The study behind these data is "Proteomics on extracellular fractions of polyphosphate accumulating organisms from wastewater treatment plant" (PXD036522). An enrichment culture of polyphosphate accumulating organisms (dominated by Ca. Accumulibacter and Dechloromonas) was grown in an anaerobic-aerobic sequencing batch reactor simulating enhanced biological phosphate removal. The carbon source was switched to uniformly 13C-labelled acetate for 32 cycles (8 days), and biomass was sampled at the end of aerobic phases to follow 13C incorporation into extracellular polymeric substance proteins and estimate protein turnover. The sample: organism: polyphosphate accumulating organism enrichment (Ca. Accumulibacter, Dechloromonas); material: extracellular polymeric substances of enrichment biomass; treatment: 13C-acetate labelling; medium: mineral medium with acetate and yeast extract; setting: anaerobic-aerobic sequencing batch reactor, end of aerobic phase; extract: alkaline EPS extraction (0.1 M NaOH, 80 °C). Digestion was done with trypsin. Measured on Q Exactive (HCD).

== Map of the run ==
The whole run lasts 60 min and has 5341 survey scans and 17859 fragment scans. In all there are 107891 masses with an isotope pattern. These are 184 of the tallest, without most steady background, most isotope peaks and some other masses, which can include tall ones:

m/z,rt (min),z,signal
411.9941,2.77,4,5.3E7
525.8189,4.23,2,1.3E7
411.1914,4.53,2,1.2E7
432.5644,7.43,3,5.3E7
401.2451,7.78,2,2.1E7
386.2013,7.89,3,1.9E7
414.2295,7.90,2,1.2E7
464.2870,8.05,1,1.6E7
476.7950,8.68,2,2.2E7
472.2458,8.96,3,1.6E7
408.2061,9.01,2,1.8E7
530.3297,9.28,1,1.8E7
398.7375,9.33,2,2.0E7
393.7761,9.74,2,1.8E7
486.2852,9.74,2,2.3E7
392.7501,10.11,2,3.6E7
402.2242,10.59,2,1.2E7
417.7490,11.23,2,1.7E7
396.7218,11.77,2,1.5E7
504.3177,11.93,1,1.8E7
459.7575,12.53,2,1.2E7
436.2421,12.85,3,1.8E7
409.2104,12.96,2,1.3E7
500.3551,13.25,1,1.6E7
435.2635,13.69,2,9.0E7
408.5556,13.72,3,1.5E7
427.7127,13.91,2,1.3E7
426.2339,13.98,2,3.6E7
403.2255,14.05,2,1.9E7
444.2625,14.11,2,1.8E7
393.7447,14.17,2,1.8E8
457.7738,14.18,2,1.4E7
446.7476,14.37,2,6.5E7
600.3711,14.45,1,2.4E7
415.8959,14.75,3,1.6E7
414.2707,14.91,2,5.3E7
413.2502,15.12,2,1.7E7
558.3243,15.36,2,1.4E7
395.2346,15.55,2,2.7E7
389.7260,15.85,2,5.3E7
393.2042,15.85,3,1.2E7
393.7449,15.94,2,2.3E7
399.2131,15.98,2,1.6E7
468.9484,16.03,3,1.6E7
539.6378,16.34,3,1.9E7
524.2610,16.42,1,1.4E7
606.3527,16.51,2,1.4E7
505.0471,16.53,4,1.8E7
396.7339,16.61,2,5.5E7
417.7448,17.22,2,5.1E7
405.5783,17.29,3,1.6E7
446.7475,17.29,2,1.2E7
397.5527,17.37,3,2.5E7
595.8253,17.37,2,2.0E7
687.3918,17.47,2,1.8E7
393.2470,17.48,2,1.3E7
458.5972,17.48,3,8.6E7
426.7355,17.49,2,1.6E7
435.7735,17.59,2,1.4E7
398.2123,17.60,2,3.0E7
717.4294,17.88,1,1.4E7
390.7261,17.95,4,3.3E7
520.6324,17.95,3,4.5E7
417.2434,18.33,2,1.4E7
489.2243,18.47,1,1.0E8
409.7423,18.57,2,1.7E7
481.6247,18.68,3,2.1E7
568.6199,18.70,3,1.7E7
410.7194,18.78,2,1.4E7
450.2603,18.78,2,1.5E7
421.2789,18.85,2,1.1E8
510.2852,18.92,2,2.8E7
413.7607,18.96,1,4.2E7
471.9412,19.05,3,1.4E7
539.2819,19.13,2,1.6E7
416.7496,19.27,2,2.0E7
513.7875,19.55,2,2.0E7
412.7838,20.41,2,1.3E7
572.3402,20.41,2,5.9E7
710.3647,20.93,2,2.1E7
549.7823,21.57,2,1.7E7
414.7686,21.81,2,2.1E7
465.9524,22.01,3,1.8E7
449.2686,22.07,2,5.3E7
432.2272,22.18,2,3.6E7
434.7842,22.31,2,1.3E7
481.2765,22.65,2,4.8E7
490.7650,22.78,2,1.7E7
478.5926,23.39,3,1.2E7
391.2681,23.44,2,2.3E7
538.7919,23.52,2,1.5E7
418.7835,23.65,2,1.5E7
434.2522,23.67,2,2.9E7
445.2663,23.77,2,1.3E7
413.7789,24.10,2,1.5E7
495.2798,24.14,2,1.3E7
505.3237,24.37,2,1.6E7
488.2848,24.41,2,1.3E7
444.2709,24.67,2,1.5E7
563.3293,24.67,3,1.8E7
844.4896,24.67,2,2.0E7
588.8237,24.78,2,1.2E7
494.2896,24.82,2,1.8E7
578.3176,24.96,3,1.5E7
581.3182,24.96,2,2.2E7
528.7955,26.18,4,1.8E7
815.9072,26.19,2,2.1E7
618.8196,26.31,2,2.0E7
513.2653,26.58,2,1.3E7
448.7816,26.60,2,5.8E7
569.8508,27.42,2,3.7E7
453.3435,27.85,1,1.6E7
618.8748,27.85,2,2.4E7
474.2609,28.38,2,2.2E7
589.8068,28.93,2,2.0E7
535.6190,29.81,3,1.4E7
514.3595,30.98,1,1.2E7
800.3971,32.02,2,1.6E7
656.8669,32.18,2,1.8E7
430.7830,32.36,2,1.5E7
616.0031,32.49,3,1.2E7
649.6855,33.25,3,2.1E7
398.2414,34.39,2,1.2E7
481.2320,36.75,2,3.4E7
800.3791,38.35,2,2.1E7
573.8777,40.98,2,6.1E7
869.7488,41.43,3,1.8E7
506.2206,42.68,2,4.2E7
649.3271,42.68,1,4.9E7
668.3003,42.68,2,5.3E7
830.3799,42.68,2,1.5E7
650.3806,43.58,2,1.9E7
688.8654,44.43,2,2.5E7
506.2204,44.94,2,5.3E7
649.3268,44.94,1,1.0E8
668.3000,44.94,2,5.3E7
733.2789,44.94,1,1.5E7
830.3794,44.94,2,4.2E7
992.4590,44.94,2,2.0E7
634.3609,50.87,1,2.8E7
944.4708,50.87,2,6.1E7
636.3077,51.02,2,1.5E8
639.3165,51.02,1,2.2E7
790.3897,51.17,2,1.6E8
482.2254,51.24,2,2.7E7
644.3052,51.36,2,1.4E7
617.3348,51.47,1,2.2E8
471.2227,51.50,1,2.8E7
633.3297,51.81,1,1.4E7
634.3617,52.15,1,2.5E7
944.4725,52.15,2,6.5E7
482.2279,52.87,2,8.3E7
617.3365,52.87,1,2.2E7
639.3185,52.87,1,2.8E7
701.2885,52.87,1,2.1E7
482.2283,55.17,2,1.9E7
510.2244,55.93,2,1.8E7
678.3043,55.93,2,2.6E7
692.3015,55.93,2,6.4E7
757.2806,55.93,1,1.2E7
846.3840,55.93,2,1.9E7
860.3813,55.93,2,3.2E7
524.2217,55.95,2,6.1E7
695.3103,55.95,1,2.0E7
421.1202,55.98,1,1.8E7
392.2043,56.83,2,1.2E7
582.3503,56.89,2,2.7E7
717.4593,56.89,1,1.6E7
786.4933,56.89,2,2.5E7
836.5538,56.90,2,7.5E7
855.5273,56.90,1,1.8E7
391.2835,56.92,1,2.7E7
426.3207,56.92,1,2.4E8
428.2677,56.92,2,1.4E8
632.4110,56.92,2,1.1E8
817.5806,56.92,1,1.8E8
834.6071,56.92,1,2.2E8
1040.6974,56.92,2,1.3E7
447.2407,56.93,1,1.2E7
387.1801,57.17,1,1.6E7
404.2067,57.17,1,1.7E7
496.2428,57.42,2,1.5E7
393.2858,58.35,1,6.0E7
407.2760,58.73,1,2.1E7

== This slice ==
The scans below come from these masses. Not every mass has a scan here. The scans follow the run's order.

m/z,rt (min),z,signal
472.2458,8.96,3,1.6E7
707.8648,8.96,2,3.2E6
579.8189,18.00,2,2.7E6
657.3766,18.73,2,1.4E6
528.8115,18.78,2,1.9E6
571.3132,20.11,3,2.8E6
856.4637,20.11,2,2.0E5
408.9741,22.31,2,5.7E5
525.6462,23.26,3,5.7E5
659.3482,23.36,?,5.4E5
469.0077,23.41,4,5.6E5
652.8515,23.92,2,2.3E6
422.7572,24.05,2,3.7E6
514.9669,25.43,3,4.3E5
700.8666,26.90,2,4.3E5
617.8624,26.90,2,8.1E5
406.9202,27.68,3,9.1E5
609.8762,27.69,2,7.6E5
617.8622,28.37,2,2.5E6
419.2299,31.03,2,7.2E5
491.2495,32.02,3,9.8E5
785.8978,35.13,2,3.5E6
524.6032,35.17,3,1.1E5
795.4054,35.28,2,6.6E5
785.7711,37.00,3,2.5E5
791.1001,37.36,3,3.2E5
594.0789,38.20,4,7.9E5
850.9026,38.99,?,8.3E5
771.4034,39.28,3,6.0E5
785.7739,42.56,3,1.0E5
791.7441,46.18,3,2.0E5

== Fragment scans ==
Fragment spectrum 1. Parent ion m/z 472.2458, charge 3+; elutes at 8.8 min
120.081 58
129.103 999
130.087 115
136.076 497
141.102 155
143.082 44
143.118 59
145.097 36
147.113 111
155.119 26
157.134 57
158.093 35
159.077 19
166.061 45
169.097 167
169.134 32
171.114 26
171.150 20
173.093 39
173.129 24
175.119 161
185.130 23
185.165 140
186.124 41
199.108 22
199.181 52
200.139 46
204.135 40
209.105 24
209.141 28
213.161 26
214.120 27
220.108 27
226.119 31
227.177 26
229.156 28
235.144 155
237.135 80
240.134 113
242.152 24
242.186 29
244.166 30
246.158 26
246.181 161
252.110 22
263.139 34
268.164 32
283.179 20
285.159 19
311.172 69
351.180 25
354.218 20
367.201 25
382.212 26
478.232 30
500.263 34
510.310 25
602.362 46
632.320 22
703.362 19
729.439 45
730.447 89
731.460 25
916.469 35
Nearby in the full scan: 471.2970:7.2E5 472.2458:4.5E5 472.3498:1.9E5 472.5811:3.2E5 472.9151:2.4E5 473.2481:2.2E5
Putative peptide: YVVHNVAHQYGK [confident, 99%]
Labelled peaks: 129.103 is y1-H2O; 130.087 is y1-NH3; 136.076 is imm Y; 147.113 is y1; 186.124 is y2-H2O; 204.135 is y2; 235.144 is a2; 263.139 is b2; 285.159 is internal NVA; 351.180 is internal VHN; 367.201 is y3; 478.232 is y4-NH3; 632.320 is y5; 703.362 is y6; 916.469 is y8

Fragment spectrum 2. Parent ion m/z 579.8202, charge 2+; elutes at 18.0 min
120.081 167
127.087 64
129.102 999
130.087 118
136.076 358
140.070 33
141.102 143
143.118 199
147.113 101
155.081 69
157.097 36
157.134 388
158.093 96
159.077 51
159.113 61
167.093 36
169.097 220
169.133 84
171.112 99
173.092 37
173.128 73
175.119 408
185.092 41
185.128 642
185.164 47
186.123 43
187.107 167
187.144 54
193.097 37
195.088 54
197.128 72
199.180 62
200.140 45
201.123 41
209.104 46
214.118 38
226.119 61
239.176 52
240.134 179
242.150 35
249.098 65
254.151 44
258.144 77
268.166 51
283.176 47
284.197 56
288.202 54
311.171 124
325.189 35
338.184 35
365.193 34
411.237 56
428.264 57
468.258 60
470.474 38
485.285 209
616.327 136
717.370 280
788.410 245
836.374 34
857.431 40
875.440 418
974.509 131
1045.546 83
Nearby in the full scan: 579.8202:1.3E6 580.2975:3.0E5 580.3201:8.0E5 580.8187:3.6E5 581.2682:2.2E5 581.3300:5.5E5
Putative peptide: IAVSATMGPGVR [confident, 99%]
Labelled peaks: 127.087 is internal GP-CO; 129.102 is internal GV-CO; 143.118 is internal AV-CO; 155.081 is internal GP; 157.097 is internal GV; 157.134 is a2; 158.093 is y1-NH3; 159.077 is internal SA; 159.113 is internal VS-CO; 169.097 is internal VS-H2O; 171.112 is internal AV; 173.092 is internal AT; 175.119 is y1; 185.128 is b2; 187.107 is internal VS; 240.134 is internal AVS-H2O; 254.151 is internal PGV; 258.144 is internal AVS; 284.197 is b3; 311.171 is internal GPGV; 411.237 is y4-NH3; 428.264 is y4; 468.258 is y5-NH3; 485.285 is y5; 616.327 is y6; 717.370 is y7; 788.410 is y8; 857.431 is y9-H2O; 875.440 is y9; 974.509 is y10; 1045.546 is y11

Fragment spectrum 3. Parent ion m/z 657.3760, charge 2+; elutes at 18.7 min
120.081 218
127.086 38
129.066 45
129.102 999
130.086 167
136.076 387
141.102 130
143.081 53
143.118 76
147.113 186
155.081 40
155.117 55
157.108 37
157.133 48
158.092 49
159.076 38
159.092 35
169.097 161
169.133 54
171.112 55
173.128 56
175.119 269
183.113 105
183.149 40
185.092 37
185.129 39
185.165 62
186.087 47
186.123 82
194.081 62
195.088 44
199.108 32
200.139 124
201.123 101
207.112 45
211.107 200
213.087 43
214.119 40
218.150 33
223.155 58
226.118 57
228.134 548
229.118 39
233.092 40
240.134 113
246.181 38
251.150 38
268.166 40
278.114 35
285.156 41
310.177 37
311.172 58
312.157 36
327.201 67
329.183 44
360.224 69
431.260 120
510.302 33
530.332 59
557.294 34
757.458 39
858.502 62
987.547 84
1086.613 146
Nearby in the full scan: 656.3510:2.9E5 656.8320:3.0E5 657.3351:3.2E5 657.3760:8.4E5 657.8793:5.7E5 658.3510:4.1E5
Putative peptide: VQVETVQVANVK [confident, 99%]
Labelled peaks: 129.102 is y1-H2O; 130.086 is y1-NH3; 147.113 is y1; 200.139 is a2; 211.107 is b2-NH3; 228.134 is b2; 246.181 is y2; 285.156 is internal VAN; 310.177 is b3-NH3; 311.172 is internal TVQ-H2O; 327.201 is b3; 329.183 is internal TVQ; 360.224 is y3; 431.260 is y4; 530.332 is y5; 557.294 is b5; 757.458 is y7; 858.502 is y8; 987.547 is y9; 1086.613 is y10

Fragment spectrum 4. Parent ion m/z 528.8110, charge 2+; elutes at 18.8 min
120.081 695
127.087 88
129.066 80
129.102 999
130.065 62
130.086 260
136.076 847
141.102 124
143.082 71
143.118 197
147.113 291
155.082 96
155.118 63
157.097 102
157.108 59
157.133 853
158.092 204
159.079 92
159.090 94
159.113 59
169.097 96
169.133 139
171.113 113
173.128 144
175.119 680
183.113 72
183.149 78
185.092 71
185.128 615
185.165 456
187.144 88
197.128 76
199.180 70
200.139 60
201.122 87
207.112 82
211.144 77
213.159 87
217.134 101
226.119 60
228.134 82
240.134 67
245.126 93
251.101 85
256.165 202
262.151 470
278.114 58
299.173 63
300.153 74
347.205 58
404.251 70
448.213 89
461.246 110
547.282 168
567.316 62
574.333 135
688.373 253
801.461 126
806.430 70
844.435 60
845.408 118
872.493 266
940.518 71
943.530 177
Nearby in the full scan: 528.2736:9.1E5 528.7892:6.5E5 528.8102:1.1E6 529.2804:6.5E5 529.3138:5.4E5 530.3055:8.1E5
Putative peptide: IAALNLNTAR [likely, 75%]; or LAALNLNTAR [unlikely, 25%]
Leucine and isoleucine cannot be told apart here.
Labelled peaks, taking the likeliest candidate: 157.108 is y1-H2O; 157.133 is a2; 158.092 is y1-NH3; 175.119 is y1; 185.128 is b2; 256.165 is b3; 299.173 is internal ALN; 347.205 is y3; 461.246 is y4; 574.333 is y5; 688.373 is y6; 801.461 is y7; 872.493 is y8; 943.530 is y9

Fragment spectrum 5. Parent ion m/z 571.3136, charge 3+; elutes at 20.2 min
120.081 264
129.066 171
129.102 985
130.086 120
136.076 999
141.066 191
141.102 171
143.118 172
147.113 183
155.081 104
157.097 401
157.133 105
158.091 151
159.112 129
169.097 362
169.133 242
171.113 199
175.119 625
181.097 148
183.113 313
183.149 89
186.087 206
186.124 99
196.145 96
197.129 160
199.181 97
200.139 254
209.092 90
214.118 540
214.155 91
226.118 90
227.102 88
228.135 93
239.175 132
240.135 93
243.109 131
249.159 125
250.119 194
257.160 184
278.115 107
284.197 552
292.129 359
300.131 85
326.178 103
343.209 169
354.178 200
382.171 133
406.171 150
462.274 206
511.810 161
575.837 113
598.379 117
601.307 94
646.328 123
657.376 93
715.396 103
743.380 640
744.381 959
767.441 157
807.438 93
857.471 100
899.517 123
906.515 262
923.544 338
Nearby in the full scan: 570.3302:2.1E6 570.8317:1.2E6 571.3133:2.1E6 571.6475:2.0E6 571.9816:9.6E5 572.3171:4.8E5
Putative peptide: VGGANYQVPVEVRPAR [confident, 99%]
Labelled peaks: 129.102 is a2; 136.076 is imm Y; 157.097 is b2; 158.091 is y1-NH3; 175.119 is y1; 186.087 is internal GGA; 186.124 is a3; 214.118 is b3; 243.109 is internal GAN; 300.131 is internal GGAN; 343.209 is y3; 382.171 is b5-NH3; 406.171 is internal NYQ; 462.274 is y8²⁺; 511.810 is y9²⁺; 575.837 is y10²⁺; 598.379 is y5; 657.376 is y11²⁺; 906.515 is y8-NH3; 923.544 is y8

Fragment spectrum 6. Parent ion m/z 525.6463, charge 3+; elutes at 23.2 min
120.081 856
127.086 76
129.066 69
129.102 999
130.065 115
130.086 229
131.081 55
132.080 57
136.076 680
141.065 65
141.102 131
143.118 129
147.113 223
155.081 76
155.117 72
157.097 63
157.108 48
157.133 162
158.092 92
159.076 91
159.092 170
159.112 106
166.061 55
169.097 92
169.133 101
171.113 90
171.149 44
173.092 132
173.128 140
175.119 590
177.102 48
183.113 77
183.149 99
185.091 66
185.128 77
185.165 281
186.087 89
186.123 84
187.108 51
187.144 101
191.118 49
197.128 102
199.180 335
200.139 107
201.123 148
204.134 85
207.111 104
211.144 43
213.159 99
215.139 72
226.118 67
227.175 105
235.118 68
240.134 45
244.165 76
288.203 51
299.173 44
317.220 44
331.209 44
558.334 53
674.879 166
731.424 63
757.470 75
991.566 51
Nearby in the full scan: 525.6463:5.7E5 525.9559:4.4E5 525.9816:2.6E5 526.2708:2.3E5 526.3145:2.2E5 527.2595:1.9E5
Putative peptide: ILGQLGNRVQHALR [possible, 60%]
Labelled peaks: 157.108 is y1-H2O; 158.092 is y1-NH3; 175.119 is y1; 199.180 is a2; 227.175 is b2; 288.203 is y2; 674.879 is y12²⁺; 731.424 is y13²⁺

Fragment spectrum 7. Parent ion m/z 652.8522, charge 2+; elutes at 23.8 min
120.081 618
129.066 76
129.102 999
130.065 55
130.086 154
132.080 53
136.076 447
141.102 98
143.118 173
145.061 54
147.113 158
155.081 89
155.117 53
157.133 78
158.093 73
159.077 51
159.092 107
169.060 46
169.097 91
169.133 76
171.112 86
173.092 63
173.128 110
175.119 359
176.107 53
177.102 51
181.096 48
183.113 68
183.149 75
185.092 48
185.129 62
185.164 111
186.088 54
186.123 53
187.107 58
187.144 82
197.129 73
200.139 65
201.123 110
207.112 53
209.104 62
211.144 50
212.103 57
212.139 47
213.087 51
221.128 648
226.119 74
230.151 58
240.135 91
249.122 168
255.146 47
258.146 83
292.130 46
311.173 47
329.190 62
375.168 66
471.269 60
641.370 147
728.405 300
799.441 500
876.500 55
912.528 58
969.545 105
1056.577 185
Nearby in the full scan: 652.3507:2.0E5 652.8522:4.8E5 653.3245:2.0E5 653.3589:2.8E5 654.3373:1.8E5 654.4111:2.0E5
Putative peptide: none found

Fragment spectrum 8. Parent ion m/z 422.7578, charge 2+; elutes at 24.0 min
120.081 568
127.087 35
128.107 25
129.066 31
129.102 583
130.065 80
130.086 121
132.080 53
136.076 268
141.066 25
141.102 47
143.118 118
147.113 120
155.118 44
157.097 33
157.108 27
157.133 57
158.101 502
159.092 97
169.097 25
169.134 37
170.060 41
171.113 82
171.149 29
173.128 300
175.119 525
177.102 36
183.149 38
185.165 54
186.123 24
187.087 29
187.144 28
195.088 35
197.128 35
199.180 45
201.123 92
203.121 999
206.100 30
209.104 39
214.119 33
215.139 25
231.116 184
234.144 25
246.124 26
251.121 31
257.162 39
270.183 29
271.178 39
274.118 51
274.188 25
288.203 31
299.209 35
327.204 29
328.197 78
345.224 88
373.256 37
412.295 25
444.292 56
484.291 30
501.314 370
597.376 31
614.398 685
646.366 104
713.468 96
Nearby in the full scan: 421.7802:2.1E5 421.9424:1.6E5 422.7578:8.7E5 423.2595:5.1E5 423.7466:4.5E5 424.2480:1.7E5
Putative peptide: MVLGVGLR [confident, 99%]
Labelled peaks: 129.102 is internal GV-CO; 143.118 is internal LG-CO; 157.097 is internal GV; 157.108 is y1-H2O; 171.113 is internal LG; 175.119 is y1; 203.121 is a2; 214.119 is internal GVG; 231.116 is b2; 270.183 is internal VLG; 271.178 is y2-NH3; 288.203 is y2; 327.204 is internal LGVG; 328.197 is y3-NH3; 345.224 is y3; 444.292 is y4; 484.291 is y5-NH3; 501.314 is y5; 597.376 is y6-NH3; 614.398 is y6; 713.468 is y7

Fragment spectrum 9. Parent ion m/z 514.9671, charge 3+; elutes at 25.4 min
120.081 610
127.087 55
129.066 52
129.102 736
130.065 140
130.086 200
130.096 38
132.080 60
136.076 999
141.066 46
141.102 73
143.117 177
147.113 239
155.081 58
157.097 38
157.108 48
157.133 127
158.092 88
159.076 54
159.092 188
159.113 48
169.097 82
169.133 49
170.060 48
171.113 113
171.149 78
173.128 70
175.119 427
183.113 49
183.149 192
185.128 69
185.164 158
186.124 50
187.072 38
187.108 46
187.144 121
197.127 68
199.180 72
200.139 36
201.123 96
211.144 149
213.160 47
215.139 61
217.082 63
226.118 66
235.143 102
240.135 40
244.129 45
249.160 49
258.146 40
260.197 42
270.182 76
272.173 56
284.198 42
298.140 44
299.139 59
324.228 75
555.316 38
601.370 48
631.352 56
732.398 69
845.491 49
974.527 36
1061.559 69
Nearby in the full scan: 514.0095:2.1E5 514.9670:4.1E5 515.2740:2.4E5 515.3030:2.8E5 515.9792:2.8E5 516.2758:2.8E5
Putative peptide: LGLVVSELTAEQKR [confident, 99%]
Labelled peaks: 143.117 is a2; 157.108 is y1-H2O; 158.092 is y1-NH3; 171.113 is b2; 175.119 is y1; 284.198 is b3; 631.352 is y5; 732.398 is y6; 845.491 is y7; 974.527 is y8; 1061.559 is y9

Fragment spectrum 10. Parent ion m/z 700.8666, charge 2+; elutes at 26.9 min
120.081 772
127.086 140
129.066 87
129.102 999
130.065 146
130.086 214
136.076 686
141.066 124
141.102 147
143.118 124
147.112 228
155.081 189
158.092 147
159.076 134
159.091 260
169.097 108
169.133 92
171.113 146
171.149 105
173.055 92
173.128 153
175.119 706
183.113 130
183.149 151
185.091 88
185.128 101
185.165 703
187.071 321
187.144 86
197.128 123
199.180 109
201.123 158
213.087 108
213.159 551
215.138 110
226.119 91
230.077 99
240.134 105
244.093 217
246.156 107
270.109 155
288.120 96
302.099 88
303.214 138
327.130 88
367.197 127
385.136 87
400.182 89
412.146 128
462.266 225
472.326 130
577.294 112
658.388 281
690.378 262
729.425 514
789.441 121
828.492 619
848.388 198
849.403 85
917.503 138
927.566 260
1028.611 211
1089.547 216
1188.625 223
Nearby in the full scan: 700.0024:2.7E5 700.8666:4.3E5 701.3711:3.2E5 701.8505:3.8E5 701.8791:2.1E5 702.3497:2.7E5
Putative peptide: ADGETVVAGELIAR [probable, 90%]
Labelled peaks: 158.092 is y1-NH3; 159.076 is a2; 175.119 is y1; 187.071 is b2; 244.093 is b3; 246.156 is y2; 270.109 is internal GET-H2O; 288.120 is internal GET; 302.099 is internal DGE; 472.326 is y4; 658.388 is y6; 729.425 is y7; 828.492 is y8; 927.566 is y9; 1028.611 is y10

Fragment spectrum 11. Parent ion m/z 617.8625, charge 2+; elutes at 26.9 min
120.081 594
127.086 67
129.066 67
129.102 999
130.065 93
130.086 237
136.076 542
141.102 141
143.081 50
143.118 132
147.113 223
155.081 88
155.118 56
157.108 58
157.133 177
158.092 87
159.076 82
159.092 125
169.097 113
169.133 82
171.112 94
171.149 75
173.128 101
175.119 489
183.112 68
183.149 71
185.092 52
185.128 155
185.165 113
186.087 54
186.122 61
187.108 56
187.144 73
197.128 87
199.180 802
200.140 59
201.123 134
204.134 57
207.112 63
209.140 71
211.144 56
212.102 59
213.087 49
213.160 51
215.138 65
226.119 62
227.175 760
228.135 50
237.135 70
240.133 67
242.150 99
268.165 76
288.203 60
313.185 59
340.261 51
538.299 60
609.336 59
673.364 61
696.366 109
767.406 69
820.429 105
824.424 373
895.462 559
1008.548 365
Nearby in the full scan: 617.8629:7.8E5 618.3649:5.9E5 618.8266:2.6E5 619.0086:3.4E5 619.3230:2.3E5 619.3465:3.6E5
Putative peptide: LIIAGASAYSLR [confident, 99%]
Labelled peaks: 129.066 is internal AG; 136.076 is imm Y; 157.108 is y1-H2O; 157.133 is internal IA-CO; 158.092 is y1-NH3; 159.076 is internal AS; 173.128 is internal SL-CO; 175.119 is y1; 183.112 is internal SL-H2O; 185.128 is internal IA; 199.180 is a2; 201.123 is internal SL; 227.175 is b2; 242.150 is internal IAG; 288.203 is y2; 313.185 is internal IAGA; 340.261 is b3; 538.299 is y4; 609.336 is y5; 696.366 is y6; 767.406 is y7; 824.424 is y8; 895.462 is y9; 1008.548 is y10

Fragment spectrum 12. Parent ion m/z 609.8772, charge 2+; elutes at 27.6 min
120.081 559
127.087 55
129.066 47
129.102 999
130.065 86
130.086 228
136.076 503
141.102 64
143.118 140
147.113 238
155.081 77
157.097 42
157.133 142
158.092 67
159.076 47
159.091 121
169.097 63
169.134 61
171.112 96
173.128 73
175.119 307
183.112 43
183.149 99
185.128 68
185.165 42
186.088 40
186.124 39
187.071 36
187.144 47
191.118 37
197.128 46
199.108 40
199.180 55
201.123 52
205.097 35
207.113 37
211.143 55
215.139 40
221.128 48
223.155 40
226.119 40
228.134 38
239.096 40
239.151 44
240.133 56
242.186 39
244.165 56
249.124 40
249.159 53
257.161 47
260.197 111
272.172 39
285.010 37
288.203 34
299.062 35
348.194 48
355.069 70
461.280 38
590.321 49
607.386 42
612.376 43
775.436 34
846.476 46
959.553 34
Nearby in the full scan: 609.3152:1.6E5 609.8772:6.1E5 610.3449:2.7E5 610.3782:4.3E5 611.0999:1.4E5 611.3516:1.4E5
Putative peptide: KQELIYAILK [confident, 99%]
Labelled peaks: 129.102 is y1-H2O; 130.086 is y1-NH3; 136.076 is imm Y; 147.113 is y1; 239.151 is b2-H2O; 240.133 is b2-NH3; 242.186 is y2-H2O; 257.161 is b2; 260.197 is y2; 348.194 is internal IYA; 461.280 is internal LIYA; 607.386 is y5; 612.376 is b5; 775.436 is b6; 846.476 is b7; 959.553 is b8

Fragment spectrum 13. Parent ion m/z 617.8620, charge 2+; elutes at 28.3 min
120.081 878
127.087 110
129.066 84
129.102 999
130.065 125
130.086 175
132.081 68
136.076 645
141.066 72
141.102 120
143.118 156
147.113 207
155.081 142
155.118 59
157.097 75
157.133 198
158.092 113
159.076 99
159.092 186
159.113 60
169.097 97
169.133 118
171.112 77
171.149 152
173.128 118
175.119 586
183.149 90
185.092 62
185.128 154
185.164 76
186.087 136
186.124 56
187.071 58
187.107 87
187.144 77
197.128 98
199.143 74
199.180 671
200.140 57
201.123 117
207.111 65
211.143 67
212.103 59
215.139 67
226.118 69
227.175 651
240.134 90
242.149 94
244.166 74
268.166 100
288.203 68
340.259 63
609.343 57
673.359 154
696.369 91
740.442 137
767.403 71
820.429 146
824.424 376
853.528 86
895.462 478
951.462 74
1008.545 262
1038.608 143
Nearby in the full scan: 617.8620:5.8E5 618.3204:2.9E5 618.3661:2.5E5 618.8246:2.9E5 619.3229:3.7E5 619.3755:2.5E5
Same precursor as scan 11. The peaks in common include scan 11's b3, y1, y2, y6, y7, y8, y9 and y10.
Putative peptide: LIIAGASAYSLR [confident, 99%]
Labelled peaks: 136.076 is imm Y; 158.092 is y1-NH3; 175.119 is y1; 199.180 is a2; 227.175 is b2; 242.149 is internal IAG; 288.203 is y2; 340.259 is b3; 696.369 is y6; 767.403 is y7; 824.424 is y8; 895.462 is y9; 1008.545 is y10

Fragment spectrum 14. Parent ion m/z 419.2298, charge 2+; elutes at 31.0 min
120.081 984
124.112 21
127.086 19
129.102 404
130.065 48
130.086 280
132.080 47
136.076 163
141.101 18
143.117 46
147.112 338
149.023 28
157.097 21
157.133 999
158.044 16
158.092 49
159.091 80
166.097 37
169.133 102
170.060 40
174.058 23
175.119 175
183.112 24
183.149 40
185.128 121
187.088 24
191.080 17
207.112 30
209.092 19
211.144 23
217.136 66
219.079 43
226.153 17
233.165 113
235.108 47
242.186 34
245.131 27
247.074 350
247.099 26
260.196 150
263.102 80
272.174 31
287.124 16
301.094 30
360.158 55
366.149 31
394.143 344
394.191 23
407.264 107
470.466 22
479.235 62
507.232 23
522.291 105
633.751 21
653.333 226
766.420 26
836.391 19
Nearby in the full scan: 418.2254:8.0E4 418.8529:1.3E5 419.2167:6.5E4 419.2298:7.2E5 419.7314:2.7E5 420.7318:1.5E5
Putative peptide: ALMDFIK [confident, 99%]
Labelled peaks: 120.081 is imm F; 129.102 is y1-H2O; 130.086 is y1-NH3; 147.112 is y1; 157.133 is a2; 185.128 is b2; 217.136 is internal LM-CO; 219.079 is internal MD-CO; 235.108 is internal DF-CO; 242.186 is y2-H2O; 245.131 is internal LM; 247.074 is internal MD; 260.196 is y2; 263.102 is internal DF; 360.158 is internal LMD; 394.143 is internal MDF; 407.264 is y3; 522.291 is y4; 653.333 is y5; 766.420 is y6

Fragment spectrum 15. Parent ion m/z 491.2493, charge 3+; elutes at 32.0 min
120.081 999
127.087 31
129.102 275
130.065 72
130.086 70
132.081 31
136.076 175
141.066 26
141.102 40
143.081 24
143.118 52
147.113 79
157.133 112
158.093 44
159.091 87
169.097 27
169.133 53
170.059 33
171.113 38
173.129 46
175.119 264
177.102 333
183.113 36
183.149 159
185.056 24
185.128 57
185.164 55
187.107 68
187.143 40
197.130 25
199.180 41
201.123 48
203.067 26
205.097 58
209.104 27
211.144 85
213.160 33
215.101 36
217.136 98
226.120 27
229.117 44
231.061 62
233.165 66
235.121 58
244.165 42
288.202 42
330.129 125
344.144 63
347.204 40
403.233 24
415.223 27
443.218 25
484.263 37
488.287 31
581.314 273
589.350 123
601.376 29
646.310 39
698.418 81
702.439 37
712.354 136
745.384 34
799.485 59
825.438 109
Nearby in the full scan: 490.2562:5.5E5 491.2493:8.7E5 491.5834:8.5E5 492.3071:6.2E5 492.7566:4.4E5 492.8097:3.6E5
Putative peptide: GFIDDVIMPHATR [confident, 99%]
Labelled peaks: 120.081 is imm F; 158.093 is y1-NH3; 175.119 is y1; 177.102 is a2; 185.164 is internal VI-CO; 187.107 is internal DV-CO; 201.123 is internal ID-CO; 203.067 is internal DD-CO; 205.097 is b2; 209.104 is internal HA; 213.160 is internal VI; 215.101 is internal DV; 229.117 is internal ID; 231.061 is internal DD; 235.121 is internal PH; 330.129 is internal DDV; 344.144 is internal IDD; 347.204 is y3; 484.263 is y4; 581.314 is y5; 712.354 is y6; 825.438 is y7

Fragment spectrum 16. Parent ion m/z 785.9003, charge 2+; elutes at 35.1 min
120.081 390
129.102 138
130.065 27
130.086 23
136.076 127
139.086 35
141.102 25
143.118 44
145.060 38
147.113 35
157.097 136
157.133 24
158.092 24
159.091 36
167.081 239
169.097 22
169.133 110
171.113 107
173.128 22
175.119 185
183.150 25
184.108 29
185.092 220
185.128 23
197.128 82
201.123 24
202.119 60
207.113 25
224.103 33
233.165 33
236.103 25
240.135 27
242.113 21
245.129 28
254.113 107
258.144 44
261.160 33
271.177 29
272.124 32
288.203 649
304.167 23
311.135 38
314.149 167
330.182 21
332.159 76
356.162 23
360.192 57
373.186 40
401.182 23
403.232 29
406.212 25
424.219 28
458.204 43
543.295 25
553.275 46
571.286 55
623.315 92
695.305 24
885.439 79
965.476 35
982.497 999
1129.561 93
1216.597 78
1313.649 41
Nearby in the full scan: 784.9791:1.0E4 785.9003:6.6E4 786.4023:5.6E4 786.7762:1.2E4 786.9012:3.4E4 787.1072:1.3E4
Putative peptide: LGSPSFPVYGYDLR [confident, 99%]
Labelled peaks: 120.081 is imm F; 136.076 is imm Y; 143.118 is a2; 145.060 is internal GS; 157.097 is internal SP-CO; 158.092 is y1-NH3; 167.081 is internal SP-H2O; 169.133 is internal PV-CO; 171.113 is b2; 175.119 is y1; 185.092 is internal SP; 197.128 is internal PV; 224.103 is internal GSP-H2O; 240.135 is b3-H2O; 242.113 is internal GSP; 245.129 is internal FP; 254.113 is internal SPS-H2O; 258.144 is b3; 271.177 is y2-NH3; 272.124 is internal SPS; 288.203 is y2; 314.149 is internal PSF-H2O; 332.159 is internal PSF; 360.192 is internal PVY; 403.232 is y3; 424.219 is b5-H2O; 571.286 is b6-H2O; 623.315 is y5; 695.305 is internal PVYGYD; 885.439 is y7; 965.476 is y8-NH3; 982.497 is y8; 1129.561 is y9; 1216.597 is y10; 1313.649 is y11

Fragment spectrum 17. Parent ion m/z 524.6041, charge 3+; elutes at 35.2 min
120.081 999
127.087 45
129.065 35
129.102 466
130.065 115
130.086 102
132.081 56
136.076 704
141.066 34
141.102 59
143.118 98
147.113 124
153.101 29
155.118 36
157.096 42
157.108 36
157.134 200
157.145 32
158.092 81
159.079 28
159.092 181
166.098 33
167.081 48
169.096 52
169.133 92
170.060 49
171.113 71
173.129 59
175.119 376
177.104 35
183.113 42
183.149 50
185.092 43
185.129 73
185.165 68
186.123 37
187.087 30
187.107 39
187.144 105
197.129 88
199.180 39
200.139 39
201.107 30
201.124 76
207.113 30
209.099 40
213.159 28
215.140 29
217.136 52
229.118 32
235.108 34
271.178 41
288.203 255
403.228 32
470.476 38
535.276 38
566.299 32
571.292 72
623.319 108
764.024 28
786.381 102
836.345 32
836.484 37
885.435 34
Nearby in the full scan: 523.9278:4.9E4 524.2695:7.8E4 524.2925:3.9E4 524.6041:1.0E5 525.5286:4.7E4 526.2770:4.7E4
Putative peptide: LGSPSFPVYGYDLR with an M+1 precursor [confident, 99%]
Labelled peaks: 120.081 is imm F; 136.076 is imm Y; 143.118 is a2; 153.101 is b2-H2O; 157.096 is internal SP-CO; 157.108 is y1-H2O; 158.092 is y1-NH3; 167.081 is internal SP-H2O; 169.133 is internal PV-CO; 171.113 is b2; 175.119 is y1; 185.092 is internal SP; 197.129 is internal PV; 201.124 is internal DL-CO; 207.113 is internal SF-CO; 229.118 is internal DL; 235.108 is internal SF; 271.178 is y2-NH3; 288.203 is y2; 403.228 is y3; 566.299 is y4; 571.292 is b6-H2O; 623.319 is y5; 786.381 is y6; 885.435 is y7

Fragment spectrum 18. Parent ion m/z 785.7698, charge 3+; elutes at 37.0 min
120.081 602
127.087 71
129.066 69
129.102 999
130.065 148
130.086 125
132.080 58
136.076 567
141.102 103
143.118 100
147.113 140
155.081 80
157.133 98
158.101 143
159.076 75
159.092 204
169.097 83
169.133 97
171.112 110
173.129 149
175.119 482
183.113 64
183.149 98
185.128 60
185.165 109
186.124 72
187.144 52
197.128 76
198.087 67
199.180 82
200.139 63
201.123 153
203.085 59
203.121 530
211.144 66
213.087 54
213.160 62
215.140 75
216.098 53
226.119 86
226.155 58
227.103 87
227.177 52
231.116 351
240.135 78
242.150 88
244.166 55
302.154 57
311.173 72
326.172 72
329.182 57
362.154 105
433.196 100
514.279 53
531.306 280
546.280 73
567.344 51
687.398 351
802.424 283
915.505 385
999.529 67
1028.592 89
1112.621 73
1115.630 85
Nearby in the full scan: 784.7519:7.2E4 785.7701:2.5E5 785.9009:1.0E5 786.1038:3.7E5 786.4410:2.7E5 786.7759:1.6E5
Putative peptide: MVMAIKPEVLQSIIDGVPMKR [confident, 99%]
Labelled peaks: 175.119 is y1; 203.121 is a2; 231.116 is b2; 302.154 is internal VMA; 326.172 is internal PEV; 329.182 is b6-NH3²⁺; 362.154 is b3; 433.196 is b4; 514.279 is y4-NH3; 531.306 is y4; 546.280 is b5; 687.398 is y6; 802.424 is y7; 915.505 is y8; 999.529 is b9; 1028.592 is y9; 1112.621 is b10; 1115.630 is y10

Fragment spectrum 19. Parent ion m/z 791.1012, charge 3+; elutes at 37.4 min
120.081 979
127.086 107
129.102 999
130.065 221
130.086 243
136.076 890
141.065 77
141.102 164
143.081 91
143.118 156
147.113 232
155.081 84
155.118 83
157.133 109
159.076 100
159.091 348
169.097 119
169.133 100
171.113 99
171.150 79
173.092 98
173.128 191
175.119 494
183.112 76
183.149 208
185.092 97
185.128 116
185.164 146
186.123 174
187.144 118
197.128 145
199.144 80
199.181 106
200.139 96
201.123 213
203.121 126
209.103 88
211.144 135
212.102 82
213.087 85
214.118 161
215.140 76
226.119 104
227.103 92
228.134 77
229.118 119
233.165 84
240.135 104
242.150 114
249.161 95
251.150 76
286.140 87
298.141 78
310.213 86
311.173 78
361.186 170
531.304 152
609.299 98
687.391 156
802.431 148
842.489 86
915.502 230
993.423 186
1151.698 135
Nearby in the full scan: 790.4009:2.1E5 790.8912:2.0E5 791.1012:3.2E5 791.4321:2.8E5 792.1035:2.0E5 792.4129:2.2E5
Against scan 18, the neutral mass is about 15.99 Da heavier. The peaks in common include that scan's y1, y4, y6, y7 and y8.
Putative peptide: MVM[+15.9949]AIKPEVLQSIIDGVPMKR [possible, 50%]; or M[+15.9949]VMAIKPEVLQSIIDGVPMKR [unlikely, 35%]
The fragments leave the site open.
Labelled peaks, taking the likeliest candidate: 175.119 is y1; 203.121 is a2; 531.304 is y4; 687.391 is y6; 802.431 is y7; 915.502 is y8

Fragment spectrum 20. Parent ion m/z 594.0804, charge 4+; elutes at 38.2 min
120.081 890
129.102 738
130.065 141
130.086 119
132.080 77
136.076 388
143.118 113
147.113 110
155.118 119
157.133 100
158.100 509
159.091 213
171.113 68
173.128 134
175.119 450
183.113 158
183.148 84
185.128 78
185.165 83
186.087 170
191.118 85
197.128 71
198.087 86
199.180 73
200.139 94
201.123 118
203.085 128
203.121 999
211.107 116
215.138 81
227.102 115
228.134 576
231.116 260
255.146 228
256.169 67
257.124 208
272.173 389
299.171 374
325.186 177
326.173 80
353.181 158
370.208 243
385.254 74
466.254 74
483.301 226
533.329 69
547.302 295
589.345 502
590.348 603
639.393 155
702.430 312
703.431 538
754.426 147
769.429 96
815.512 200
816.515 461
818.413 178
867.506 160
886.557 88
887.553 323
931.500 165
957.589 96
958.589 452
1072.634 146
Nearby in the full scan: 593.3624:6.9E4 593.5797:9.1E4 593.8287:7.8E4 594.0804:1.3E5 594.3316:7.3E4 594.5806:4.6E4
Putative peptide: MVMAIKPEVLQSIIDGVPM[+15.9949]KR with an M+2 precursor [likely, 65%]; or MVMAIKPEVLQSIIDGVP[+15.9949]MKR with an M+2 precursor [unlikely, 5%]
The fragments leave the site open.
Labelled peaks, taking the likeliest candidate: 175.119 is y1; 203.121 is a2; 231.116 is b2; 466.254 is y8²⁺; 483.301 is y4-CH4SO; 547.302 is y4; 639.393 is y6-CH4SO; 818.413 is y7; 867.506 is y8-CH4SO; 931.500 is y8

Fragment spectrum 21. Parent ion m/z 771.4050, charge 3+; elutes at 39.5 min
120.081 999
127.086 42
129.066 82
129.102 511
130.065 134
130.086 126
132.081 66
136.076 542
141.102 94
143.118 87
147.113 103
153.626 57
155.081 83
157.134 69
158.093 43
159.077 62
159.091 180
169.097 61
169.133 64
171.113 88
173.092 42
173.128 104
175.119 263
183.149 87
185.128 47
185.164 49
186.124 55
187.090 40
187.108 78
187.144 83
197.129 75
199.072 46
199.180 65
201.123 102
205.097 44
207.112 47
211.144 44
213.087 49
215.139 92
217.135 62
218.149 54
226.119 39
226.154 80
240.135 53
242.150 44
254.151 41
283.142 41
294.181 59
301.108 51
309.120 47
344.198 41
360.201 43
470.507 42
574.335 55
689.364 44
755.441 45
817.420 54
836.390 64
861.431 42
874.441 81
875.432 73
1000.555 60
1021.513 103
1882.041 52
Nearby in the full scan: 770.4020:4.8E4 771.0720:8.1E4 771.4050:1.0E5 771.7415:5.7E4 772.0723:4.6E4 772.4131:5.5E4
Putative peptide: LTSSFPKSLDTIFGGADTLANR with an M+1 precursor [probable, 90%]
Labelled peaks: 120.081 is imm F; 158.093 is y1-NH3; 175.119 is y1; 187.144 is a2; 197.129 is b2-H2O; 215.139 is b2; 360.201 is y3; 574.335 is y5; 689.364 is y6; 817.420 is y8; 874.441 is y9; 1021.513 is y10

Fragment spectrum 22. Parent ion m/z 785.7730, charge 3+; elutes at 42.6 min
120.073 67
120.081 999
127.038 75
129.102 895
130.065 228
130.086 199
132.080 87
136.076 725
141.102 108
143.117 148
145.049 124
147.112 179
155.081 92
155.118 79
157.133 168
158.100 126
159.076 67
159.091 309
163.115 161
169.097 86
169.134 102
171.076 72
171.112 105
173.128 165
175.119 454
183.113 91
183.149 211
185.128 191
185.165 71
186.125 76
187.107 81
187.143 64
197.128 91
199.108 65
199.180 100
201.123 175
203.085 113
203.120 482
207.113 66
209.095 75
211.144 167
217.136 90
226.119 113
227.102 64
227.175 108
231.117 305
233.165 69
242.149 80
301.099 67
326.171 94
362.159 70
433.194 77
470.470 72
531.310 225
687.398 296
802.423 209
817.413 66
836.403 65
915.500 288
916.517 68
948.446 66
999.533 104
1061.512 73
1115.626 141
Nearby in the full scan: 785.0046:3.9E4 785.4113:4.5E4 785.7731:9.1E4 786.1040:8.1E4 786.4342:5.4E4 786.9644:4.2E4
The same precursor as scan 18, but 6 min later. Shared peaks include scan 18's b4, b9, y1, y4, y6, y7, y8 and y10.
Putative peptide: MVMAIKPEVLQSIIDGVPMKR [confident, 99%]
Labelled peaks: 175.119 is y1; 203.120 is a2; 231.117 is b2; 326.171 is internal PEV; 362.159 is b3; 433.194 is b4; 531.310 is y4; 687.398 is y6; 802.423 is y7; 915.500 is y8; 999.533 is b9; 1115.626 is y10

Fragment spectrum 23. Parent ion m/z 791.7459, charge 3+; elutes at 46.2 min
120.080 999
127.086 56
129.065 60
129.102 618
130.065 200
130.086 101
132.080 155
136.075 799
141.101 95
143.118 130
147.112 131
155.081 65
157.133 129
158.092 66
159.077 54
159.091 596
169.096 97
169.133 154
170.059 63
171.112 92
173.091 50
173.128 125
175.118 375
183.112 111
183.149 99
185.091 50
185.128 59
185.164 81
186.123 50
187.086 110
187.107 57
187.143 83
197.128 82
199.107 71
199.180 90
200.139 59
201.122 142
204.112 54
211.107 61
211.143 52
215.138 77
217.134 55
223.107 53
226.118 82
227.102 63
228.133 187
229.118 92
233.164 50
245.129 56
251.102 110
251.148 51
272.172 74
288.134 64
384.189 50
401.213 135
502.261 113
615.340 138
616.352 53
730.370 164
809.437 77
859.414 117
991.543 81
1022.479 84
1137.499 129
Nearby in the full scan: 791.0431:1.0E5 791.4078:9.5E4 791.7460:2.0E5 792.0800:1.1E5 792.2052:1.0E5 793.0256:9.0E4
Putative peptide: LNVMTHLLSLIDYEDLTPER with an M+1 precursor [confident, 99%]
Labelled peaks: 136.075 is imm Y; 158.092 is y1-NH3; 175.118 is y1; 200.139 is a2; 211.107 is b2-NH3; 228.133 is b2; 384.189 is y3-NH3; 401.213 is y3; 502.261 is y4; 615.340 is y5; 730.370 is y6; 809.437 is b7; 859.414 is y7; 991.543 is b9-H2O; 1022.479 is y8; 1137.499 is y9

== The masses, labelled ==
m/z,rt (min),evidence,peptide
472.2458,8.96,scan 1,YVVHNVAHQYGK
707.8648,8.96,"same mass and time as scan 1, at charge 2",YVVHNVAHQYGK
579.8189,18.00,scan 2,IAVSATMGPGVR
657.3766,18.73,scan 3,VQVETVQVANVK
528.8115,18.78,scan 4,IAALNLNTAR (I or L uncertain)
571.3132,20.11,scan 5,VGGANYQVPVEVRPAR
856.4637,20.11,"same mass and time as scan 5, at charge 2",VGGANYQVPVEVRPAR
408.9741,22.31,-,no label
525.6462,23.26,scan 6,ILGQLGNRVQHALR (uncertain)
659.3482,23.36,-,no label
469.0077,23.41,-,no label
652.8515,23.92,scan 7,no label
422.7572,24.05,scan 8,MVLGVGLR
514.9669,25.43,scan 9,LGLVVSELTAEQKR
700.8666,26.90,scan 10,ADGETVVAGELIAR
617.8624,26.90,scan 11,LIIAGASAYSLR
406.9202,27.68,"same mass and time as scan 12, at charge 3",KQELIYAILK
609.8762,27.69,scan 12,KQELIYAILK
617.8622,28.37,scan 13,LIIAGASAYSLR
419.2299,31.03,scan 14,ALMDFIK
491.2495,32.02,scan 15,GFIDDVIMPHATR
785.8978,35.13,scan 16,LGSPSFPVYGYDLR
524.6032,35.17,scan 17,LGSPSFPVYGYDLR with an M+1 precursor
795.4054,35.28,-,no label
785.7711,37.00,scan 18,MVMAIKPEVLQSIIDGVPMKR
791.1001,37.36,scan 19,MVM[+15.9949]AIKPEVLQSIIDGVPMKR (site uncertain)
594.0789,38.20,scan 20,MVMAIKPEVLQSIIDGVPM[+15.9949]KR with an M+2 precursor (uncertain)
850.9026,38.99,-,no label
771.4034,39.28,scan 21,LTSSFPKSLDTIFGGADTLANR with an M+1 precursor
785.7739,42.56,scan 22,MVMAIKPEVLQSIIDGVPMKR
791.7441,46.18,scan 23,LNVMTHLLSLIDYEDLTPER with an M+1 precursor